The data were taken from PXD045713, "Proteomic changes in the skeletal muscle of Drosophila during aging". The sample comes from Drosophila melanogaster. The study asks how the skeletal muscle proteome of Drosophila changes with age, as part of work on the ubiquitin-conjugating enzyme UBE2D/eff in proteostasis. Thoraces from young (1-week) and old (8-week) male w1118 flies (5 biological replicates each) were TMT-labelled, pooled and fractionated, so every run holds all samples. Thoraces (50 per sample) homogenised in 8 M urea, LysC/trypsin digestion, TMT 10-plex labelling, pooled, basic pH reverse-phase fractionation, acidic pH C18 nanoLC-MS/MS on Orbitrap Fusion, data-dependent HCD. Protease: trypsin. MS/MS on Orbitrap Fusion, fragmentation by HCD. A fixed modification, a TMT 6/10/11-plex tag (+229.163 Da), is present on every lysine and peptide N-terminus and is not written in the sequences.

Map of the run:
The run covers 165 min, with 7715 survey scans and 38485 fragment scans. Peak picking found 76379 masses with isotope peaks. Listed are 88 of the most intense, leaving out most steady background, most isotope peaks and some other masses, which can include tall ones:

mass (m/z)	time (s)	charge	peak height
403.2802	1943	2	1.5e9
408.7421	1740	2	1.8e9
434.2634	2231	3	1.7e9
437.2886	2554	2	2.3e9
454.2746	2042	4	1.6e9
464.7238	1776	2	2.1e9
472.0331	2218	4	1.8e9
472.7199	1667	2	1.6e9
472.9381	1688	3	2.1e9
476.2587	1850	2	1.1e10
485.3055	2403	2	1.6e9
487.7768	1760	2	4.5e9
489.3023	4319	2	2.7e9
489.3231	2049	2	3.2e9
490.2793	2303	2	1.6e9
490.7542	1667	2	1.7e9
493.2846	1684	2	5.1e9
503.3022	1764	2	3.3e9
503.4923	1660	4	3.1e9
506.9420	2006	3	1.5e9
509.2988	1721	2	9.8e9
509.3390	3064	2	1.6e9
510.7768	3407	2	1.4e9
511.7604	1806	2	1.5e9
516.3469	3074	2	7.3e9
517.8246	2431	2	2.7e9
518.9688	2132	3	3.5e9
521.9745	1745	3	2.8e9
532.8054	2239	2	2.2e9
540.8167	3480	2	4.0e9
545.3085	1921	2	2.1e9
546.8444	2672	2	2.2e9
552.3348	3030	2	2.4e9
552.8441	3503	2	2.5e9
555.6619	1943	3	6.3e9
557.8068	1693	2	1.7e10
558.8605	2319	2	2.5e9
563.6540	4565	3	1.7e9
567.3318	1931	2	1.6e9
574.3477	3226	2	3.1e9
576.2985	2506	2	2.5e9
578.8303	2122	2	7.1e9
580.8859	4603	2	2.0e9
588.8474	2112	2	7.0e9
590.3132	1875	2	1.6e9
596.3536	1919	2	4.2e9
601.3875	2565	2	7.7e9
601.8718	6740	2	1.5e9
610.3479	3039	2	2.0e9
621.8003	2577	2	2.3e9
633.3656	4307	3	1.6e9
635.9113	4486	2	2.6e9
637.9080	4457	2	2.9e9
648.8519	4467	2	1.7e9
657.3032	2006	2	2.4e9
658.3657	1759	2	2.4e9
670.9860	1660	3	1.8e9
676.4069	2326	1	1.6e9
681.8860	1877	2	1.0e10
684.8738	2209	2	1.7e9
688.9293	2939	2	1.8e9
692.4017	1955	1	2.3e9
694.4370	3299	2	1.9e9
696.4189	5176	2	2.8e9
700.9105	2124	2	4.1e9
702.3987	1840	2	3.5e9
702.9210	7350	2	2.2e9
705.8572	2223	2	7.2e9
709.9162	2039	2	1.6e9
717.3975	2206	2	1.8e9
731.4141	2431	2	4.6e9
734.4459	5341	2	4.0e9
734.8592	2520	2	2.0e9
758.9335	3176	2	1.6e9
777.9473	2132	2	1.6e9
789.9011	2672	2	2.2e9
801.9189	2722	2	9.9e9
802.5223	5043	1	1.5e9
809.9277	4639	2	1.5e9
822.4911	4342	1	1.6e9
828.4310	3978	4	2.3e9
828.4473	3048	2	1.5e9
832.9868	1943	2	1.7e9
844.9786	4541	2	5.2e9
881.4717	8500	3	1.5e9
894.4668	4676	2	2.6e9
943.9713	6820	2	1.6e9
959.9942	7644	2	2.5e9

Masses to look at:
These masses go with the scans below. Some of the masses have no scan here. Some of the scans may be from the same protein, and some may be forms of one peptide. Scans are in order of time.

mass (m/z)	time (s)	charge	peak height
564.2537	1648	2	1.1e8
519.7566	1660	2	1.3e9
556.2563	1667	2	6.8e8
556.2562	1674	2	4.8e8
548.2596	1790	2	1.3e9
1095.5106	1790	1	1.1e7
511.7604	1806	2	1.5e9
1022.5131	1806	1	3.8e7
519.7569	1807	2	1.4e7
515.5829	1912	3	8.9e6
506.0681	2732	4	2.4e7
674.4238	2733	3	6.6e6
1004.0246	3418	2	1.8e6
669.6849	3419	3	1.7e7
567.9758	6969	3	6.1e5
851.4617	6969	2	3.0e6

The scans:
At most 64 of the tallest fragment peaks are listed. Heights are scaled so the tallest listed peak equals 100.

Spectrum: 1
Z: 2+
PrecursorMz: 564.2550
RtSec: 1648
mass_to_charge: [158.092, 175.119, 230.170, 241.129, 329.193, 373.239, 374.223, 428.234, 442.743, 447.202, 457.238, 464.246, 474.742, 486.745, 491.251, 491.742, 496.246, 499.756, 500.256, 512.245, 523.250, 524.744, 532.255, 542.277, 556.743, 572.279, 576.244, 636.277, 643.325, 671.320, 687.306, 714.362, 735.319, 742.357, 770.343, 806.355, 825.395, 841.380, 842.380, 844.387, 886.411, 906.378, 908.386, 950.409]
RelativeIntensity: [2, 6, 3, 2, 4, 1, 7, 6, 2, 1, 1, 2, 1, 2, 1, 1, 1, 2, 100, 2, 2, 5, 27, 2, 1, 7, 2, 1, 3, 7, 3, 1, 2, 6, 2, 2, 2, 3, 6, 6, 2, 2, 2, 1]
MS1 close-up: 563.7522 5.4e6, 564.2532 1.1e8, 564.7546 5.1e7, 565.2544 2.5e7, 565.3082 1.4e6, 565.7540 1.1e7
Labelled peaks: {"158.092": "y1-NH3", "175.119": "y1", "230.170": "tag ion", "329.193": "y3-CH4SO", "428.234": "b2-CH4SO", "464.246": "a2", "532.255": "precursor-CH4SO++", "542.277": "b3-CH4SO", "572.279": "y5-CH4SO", "636.277": "y5", "671.320": "b4-CH4SO", "687.306": "y6-CH4SO", "735.319": "b4", "742.357": "b5-CH4SO", "806.355": "b5"}
Peptide: M(+15.99)DNEAM(+15.99)R, 0.90
Protein: Bent, isoform F (bt, D1YSG0)

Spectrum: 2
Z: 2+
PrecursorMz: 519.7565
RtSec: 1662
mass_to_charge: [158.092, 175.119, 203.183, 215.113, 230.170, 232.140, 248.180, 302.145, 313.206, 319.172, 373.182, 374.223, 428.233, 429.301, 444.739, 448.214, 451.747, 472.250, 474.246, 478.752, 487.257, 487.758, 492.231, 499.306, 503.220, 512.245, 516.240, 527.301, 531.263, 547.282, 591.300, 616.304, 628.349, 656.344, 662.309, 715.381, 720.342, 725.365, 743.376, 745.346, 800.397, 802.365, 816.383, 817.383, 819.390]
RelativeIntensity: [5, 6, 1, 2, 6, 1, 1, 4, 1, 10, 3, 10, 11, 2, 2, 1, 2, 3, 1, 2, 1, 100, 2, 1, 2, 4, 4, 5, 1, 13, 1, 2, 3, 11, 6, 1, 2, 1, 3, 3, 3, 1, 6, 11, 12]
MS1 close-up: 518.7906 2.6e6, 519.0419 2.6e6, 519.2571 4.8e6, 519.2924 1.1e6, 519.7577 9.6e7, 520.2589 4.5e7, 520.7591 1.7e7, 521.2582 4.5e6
Labelled peaks: {"158.092": "y1-NH3", "175.119": "y1", "215.113": "y2-NH3", "230.170": "tag ion", "232.140": "y2", "302.145": "y3-NH3", "319.172": "y3", "428.233": "b2-CH4SO", "448.214": "y4", "487.758": "precursor-CH4SO++", "492.231": "b2", "527.301": "b3-CH4SO", "547.282": "y5", "591.300": "b3", "656.344": "b4-CH4SO", "662.309": "y6", "720.342": "b4", "743.376": "b5-CH4SO", "800.397": "b6-CH4SO"}
Peptide: M(+15.99)DVESGR, 0.99
Protein: Bent, isoform F (bt, D1YSG0)

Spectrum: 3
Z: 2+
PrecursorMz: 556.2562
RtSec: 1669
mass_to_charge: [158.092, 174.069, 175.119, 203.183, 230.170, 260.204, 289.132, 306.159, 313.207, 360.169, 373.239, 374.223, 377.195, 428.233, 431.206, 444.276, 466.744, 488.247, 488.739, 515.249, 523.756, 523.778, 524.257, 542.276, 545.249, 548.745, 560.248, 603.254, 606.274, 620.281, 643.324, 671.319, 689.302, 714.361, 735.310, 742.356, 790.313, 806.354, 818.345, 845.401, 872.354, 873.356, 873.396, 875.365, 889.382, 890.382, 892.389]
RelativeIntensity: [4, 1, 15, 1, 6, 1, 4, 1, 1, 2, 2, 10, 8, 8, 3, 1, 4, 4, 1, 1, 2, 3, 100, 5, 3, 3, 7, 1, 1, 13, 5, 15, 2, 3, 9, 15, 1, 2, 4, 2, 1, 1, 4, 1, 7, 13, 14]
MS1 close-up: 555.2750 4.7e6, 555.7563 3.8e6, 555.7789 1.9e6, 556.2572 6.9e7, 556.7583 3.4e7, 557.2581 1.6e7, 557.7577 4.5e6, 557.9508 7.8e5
Relative to scan 1, this peptide measures about 16.00 Da lighter. Shared peaks include scan 1's b4, b5 and y1. Shifted by that mass: scan 1's y5 to 620.281.
Labelled peaks: {"158.092": "y1-NH3", "175.119": "y1", "230.170": "tag ion", "289.132": "y2-NH3", "306.159": "y2", "360.169": "y3-NH3", "377.195": "y3", "428.233": "b2-CH4SO", "524.257": "precursor-CH4SO++", "542.276": "b3-CH4SO", "603.254": "y5-NH3", "606.274": "b3", "620.281": "y5", "671.319": "b4-CH4SO", "735.310": "b4", "742.356": "b5-CH4SO", "806.354": "b5", "873.396": "b6-CH4SO"}
Peptide: M(+15.99)DNEAMR, 0.99
Protein: Bent, isoform F (bt, D1YSG0)

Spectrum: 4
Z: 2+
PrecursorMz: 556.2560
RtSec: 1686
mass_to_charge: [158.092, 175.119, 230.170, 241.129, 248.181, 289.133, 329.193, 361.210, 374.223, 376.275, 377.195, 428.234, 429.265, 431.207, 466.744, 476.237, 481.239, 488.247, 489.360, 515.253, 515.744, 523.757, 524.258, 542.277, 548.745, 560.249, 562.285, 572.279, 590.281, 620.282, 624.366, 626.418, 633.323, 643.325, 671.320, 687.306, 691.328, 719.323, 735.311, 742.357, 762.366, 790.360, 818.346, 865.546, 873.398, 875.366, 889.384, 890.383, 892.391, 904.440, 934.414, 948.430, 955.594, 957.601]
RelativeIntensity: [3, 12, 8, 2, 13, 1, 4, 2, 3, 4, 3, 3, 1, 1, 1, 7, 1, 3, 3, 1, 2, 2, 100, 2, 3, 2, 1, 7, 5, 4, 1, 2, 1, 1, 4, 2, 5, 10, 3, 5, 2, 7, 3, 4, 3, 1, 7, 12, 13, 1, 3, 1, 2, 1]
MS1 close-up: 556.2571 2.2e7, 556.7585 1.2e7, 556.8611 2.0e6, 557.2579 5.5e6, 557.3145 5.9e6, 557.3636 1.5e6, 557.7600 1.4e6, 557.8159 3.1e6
Relative to scan 1, the neutral mass is about 16.00 Da lighter. Shared peaks include scan 1's y1. Moved by the same mass: that scan's b4 to 719.323, b5 to 790.360.
Labelled peaks: {"158.092": "y1-NH3", "175.119": "y1", "230.170": "tag ion", "329.193": "y3-CH4SO", "361.210": "b1", "476.237": "b2", "524.258": "precursor-CH4SO++", "562.285": "a3", "572.279": "y5-CH4SO", "590.281": "b3", "687.306": "y6-CH4SO", "691.328": "a4", "719.323": "b4", "762.366": "a5", "790.360": "b5", "873.398": "b6-CH4SO"}
Peptide: MDNEAM(+15.99)R, 0.95
Protein: Bent, isoform F (bt, D1YSG0)

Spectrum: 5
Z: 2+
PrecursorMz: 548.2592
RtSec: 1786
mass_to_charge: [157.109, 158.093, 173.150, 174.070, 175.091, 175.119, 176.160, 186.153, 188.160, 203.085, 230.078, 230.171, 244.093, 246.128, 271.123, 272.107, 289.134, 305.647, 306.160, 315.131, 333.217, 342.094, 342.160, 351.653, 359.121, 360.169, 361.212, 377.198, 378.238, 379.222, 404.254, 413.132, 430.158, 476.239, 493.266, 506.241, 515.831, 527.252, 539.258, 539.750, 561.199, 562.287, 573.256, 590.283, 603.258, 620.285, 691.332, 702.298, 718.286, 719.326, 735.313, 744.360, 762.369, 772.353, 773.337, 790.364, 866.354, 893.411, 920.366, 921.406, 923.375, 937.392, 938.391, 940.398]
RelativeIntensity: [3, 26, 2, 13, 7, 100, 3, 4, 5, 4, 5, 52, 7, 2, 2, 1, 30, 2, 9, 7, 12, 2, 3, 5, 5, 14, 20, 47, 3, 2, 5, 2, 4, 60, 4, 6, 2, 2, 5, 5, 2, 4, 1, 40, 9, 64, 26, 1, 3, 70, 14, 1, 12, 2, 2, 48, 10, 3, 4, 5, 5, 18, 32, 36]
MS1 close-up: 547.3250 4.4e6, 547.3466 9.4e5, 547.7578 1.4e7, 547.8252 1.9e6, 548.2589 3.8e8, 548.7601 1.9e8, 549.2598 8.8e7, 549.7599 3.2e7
Compared with scan 4, the neutral mass is about 15.99 Da lighter. Recurring here: scan 4's b1, b2, b3, b4, b5 and y1.
Labelled peaks: {"157.109": "y1-H2O", "158.093": "y1-NH3", "175.091": "int(AM-CO)", "175.119": "y1", "203.085": "int(AM)", "230.078": "int(DN)", "230.171": "tag ion", "244.093": "int(NE)", "289.134": "y2-NH3", "306.160": "y2", "315.131": "int(NEA)", "333.217": "a1", "359.121": "int(DNE)", "360.169": "y3-NH3", "361.212": "b1", "377.198": "y3", "430.158": "int(DNEA)", "476.239": "b2", "506.241": "y4", "539.258": "precursor-H2O++", "539.750": "precursor-NH3++", "562.287": "a3", "573.256": "b3-NH3", "590.283": "b3", "603.258": "y5-NH3", "620.285": "y5", "691.332": "a4", "702.298": "b4-NH3", "718.286": "y6-NH3", "719.326": "b4", "735.313": "y6", "762.369": "a5", "772.353": "b5-H2O", "773.337": "b5-NH3", "790.364": "b5", "893.411": "a6", "921.406": "b6"}
Peptide: MDNEAMR, 0.99
Protein: Bent, isoform F (bt, D1YSG0)

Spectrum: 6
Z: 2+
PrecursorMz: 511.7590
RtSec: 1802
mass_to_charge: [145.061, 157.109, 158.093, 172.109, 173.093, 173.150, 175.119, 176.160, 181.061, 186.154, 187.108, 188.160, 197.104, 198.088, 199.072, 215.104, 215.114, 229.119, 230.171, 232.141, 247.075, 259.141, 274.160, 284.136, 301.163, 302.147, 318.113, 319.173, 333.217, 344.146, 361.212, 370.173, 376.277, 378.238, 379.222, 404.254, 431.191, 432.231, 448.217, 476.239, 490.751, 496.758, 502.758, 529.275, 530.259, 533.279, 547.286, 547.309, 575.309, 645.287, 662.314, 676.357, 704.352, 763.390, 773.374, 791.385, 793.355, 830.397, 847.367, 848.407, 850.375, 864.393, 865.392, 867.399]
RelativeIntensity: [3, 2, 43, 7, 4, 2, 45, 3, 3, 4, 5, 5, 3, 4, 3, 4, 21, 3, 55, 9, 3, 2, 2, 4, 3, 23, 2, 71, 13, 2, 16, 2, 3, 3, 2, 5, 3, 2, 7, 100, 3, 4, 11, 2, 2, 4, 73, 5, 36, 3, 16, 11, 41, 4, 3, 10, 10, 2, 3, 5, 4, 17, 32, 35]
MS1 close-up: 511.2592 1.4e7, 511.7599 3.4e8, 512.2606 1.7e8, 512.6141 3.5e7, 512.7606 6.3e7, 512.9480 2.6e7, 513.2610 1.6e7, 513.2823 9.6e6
Compared with scan 2, the neutral mass is about 15.99 Da lighter. Shared peaks include scan 2's y1, y2, y3, y4, y5 and y6. Shifted by that mass: scan 2's b2 to 476.239, b3 to 575.309, b4 to 704.352.
Labelled peaks: {"145.061": "int(SG)", "157.109": "y1-H2O", "158.093": "y1-NH3", "175.119": "y1", "187.108": "int(DV-CO)", "215.104": "int(DV)", "215.114": "y2-NH3", "229.119": "int(VE)", "230.171": "tag ion", "232.141": "y2", "301.163": "y3-H2O", "302.147": "y3-NH3", "319.173": "y3", "333.217": "a1", "344.146": "int(DVE)", "361.212": "b1", "431.191": "y4-NH3", "448.217": "y4", "476.239": "b2", "502.758": "precursor-H2O++", "529.275": "y5-H2O", "530.259": "y5-NH3", "547.286": "y5", "547.309": "a3", "575.309": "b3", "645.287": "y6-NH3", "662.314": "y6", "676.357": "a4", "704.352": "b4", "763.390": "a5", "773.374": "b5-H2O", "791.385": "b5", "830.397": "b6-H2O", "848.407": "b6"}
Peptide: MDVESGR, 0.99
Protein: Bent, isoform F (bt, D1YSG0)

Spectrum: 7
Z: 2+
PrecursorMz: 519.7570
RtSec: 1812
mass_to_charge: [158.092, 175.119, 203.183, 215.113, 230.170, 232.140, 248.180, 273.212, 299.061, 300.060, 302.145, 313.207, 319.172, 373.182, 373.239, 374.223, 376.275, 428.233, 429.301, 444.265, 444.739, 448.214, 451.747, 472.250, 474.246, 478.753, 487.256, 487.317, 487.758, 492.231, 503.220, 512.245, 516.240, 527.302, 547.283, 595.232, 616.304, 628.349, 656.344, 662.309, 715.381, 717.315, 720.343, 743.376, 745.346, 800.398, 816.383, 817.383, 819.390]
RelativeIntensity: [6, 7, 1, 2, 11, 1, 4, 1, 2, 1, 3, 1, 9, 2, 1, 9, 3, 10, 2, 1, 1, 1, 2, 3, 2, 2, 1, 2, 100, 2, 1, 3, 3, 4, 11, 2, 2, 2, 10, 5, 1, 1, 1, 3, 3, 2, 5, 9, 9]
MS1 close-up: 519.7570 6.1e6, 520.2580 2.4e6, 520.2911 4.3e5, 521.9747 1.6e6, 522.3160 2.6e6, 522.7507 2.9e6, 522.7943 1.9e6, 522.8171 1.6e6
The same precursor as scan 2, but 3 min later. The peaks in common include scan 2's b2, b4, y1, y2, y3, y4, y5 and y6.
Labelled peaks: {"158.092": "y1-NH3", "175.119": "y1", "215.113": "y2-NH3", "230.170": "tag ion", "232.140": "y2", "302.145": "y3-NH3", "319.172": "y3", "428.233": "b2-CH4SO", "448.214": "y4", "487.758": "precursor-CH4SO++", "492.231": "b2", "527.302": "b3-CH4SO", "547.283": "y5", "656.344": "b4-CH4SO", "662.309": "y6", "720.343": "b4", "743.376": "b5-CH4SO", "800.398": "b6-CH4SO"}
Peptide: M(+15.99)DVESGR, 0.99
Protein: Bent, isoform F (bt, D1YSG0)

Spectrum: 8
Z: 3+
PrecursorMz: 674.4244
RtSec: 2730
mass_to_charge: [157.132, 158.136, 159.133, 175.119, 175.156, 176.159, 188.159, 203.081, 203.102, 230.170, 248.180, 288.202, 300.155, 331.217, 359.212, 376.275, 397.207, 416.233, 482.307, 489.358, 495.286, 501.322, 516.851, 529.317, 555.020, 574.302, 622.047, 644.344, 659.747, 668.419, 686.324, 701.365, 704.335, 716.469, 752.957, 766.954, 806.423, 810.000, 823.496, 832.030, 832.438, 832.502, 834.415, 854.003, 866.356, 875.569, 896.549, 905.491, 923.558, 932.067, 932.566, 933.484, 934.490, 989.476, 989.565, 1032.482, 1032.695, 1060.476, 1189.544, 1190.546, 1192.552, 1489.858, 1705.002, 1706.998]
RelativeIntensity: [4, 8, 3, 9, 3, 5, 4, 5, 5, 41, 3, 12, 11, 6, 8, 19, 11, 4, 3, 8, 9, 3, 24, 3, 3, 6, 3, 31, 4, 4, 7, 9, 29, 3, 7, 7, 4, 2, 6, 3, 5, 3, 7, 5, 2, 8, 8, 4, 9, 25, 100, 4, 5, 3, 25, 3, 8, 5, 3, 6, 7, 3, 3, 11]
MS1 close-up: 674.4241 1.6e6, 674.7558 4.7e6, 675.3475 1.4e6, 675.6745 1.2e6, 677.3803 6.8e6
Labelled peaks: {"230.170": "tag ion", "331.217": "a1", "359.212": "b1", "376.275": "y1", "489.358": "y2", "495.286": "b5++", "516.851": "y4++", "555.020": "y8+++", "668.419": "precursor-H2O+++", "716.469": "b2", "766.954": "b7++", "823.496": "b8++", "832.030": "y8++", "989.565": "b5", "1032.695": "y4"}
Peptide: EKGTDKWIK, 0.99
Protein: Bent, isoform F (bt, D1YSG0)

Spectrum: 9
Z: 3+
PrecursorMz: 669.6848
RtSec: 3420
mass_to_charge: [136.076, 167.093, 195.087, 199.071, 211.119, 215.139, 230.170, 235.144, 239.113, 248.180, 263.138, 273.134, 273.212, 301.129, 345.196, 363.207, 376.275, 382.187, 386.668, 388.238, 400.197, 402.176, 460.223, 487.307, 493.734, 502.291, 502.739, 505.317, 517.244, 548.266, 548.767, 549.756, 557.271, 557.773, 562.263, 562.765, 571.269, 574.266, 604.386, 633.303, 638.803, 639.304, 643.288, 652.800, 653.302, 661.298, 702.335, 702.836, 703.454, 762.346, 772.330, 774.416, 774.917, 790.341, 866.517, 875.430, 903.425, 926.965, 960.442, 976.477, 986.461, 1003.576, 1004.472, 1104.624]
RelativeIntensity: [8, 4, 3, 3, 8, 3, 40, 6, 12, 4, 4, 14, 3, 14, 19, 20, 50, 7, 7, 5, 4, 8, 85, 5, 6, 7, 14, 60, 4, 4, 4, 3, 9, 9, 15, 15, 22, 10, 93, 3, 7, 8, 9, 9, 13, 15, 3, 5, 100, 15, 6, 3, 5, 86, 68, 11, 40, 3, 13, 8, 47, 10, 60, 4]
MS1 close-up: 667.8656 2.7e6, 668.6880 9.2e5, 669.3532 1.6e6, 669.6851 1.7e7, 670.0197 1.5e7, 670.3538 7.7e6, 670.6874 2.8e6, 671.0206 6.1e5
Labelled peaks: {"136.076": "imm. Y", "211.119": "int(TH-CO)", "215.139": "int(IT)", "230.170": "tag ion", "235.144": "int(YV-CO)", "239.113": "int(TH)", "263.138": "int(YV)", "273.134": "int(HY-CO)", "301.129": "int(HY)", "345.196": "b1", "376.275": "y1", "400.197": "int(HYV)", "402.176": "int(THY)", "460.223": "b2", "487.307": "y2-H2O", "502.291": "y6++", "505.317": "y2", "517.244": "b3", "562.263": "b9-H2O++", "562.765": "b9-H2O++ iso1", "571.269": "b9++", "574.266": "b4", "604.386": "y3", "633.303": "a5", "643.288": "b5-H2O", "652.800": "b10++", "653.302": "b10++ iso1", "661.298": "b5", "702.335": "b11++", "702.836": "b11++ iso1", "703.454": "y4", "762.346": "a6", "772.330": "b6-H2O", "774.416": "y12++", "774.917": "y12++ iso1", "790.341": "b6", "866.517": "y5", "875.430": "a7", "903.425": "b7", "976.477": "a8", "986.461": "b8-H2O", "1003.576": "y6", "1004.472": "b8", "1104.624": "y7"}
Peptide: DDGGSEITHYVVEK, 0.99
Protein: Bent, isoform F (bt, D1YSG0)

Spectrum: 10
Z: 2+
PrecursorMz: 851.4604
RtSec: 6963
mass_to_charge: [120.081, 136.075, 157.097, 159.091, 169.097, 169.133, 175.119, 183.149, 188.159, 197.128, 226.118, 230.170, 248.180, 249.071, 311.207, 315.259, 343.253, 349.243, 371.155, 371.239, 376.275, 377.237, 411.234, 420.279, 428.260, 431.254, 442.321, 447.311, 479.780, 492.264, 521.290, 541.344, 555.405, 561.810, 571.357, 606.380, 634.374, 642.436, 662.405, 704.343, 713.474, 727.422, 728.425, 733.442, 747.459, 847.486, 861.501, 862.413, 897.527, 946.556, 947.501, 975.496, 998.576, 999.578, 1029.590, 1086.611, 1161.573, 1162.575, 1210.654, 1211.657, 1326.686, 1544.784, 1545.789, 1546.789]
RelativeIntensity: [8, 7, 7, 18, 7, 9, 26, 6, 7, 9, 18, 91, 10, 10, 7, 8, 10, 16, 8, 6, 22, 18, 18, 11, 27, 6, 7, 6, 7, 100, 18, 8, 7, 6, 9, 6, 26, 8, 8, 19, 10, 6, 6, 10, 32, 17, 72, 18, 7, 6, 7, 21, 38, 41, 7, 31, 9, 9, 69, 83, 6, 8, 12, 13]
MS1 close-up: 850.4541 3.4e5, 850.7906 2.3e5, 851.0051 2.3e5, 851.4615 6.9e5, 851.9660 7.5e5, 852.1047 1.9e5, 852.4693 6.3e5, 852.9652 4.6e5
Labelled peaks: {"120.081": "imm. F", "159.091": "imm. W", "175.119": "y1", "230.170": "tag ion", "349.243": "a1", "371.155": "int(PDTG)", "377.237": "b1", "411.234": "y4-NH3", "428.260": "y4", "492.264": "b2", "541.344": "y5", "704.343": "b4", "727.422": "y6", "862.413": "b6", "897.527": "y8", "947.501": "a7", "975.496": "b7", "998.576": "y9", "999.578": "y9 iso1", "1161.573": "b8", "1162.575": "b8 iso1", "1210.654": "y11", "1211.657": "y11 iso1"}
Peptide: FDPDTGIWLPVGR, 0.99
Protein: Bent, isoform F (bt, D1YSG0)

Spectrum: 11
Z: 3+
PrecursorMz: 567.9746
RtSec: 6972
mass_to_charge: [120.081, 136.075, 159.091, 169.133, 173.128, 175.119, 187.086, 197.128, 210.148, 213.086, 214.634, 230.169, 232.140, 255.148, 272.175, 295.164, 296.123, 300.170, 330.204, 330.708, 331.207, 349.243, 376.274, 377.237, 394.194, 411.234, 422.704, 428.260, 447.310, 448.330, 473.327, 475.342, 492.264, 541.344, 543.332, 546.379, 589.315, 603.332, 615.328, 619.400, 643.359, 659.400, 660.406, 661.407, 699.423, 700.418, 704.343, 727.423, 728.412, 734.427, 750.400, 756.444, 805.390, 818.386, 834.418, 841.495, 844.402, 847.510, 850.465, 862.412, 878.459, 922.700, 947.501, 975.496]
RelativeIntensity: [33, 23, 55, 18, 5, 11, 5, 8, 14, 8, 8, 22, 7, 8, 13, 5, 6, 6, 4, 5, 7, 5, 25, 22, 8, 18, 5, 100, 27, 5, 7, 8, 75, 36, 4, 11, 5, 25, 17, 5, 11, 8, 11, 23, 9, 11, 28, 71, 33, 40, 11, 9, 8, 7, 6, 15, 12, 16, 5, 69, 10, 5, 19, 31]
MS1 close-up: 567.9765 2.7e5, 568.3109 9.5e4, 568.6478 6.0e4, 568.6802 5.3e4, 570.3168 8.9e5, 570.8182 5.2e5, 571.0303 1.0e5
Same neutral mass as scan 10, at another charge and at about the same time. Recurring here: scan 10's b2, b4, b6, b7, y1, y4, y5 and y6.
Labelled peaks: {"120.081": "imm. F", "159.091": "imm. W", "169.133": "int(PV-CO)", "175.119": "y1", "197.128": "int(PV)", "213.086": "int(DP)", "214.634": "y4++", "230.169": "tag ion", "232.140": "y2", "272.175": "int(IW-CO)", "300.170": "int(IW)", "331.207": "y3", "349.243": "a1", "377.237": "b1", "411.234": "y4-NH3", "428.260": "y4", "492.264": "b2", "541.344": "y5", "589.315": "b3", "704.343": "b4", "727.423": "y6", "805.390": "b5", "834.418": "a6", "844.402": "b6-H2O", "862.412": "b6", "947.501": "a7", "975.496": "b7"}
Peptide: FDPDTGIWLPVGR, 0.99
Protein: Bent, isoform F (bt, D1YSG0)

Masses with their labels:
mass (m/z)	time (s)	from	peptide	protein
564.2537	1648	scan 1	M(+15.99)DNEAM(+15.99)R	Bent, isoform F (D1YSG0)
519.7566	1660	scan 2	M(+15.99)DVESGR	Bent, isoform F (D1YSG0)
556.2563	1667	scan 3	M(+15.99)DNEAMR	Bent, isoform F (D1YSG0)
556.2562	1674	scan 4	MDNEAM(+15.99)R	Bent, isoform F (D1YSG0)
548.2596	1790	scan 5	MDNEAMR	Bent, isoform F (D1YSG0)
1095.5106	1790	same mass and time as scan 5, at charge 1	MDNEAMR	Bent, isoform F (D1YSG0)
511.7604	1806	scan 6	MDVESGR	Bent, isoform F (D1YSG0)
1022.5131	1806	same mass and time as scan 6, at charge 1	MDVESGR	Bent, isoform F (D1YSG0)
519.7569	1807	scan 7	M(+15.99)DVESGR	Bent, isoform F (D1YSG0)
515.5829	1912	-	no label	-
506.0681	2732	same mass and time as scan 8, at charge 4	EKGTDKWIK	Bent, isoform F (D1YSG0)
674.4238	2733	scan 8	EKGTDKWIK	Bent, isoform F (D1YSG0)
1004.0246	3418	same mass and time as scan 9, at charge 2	DDGGSEITHYVVEK	Bent, isoform F (D1YSG0)
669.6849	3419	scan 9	DDGGSEITHYVVEK	Bent, isoform F (D1YSG0)
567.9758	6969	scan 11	FDPDTGIWLPVGR	Bent, isoform F (D1YSG0)
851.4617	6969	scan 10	FDPDTGIWLPVGR	Bent, isoform F (D1YSG0)

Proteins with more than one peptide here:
- Scans 1, 2, 3, 4, 5, 6, 7, 8, 9, 10 and 11: 5 peptides of Bent, isoform F (bt, D1YSG0). These scans cover residues 4225-4231, 4325-4333, 4524-4536 and 5396-5416 of its 8933 residues.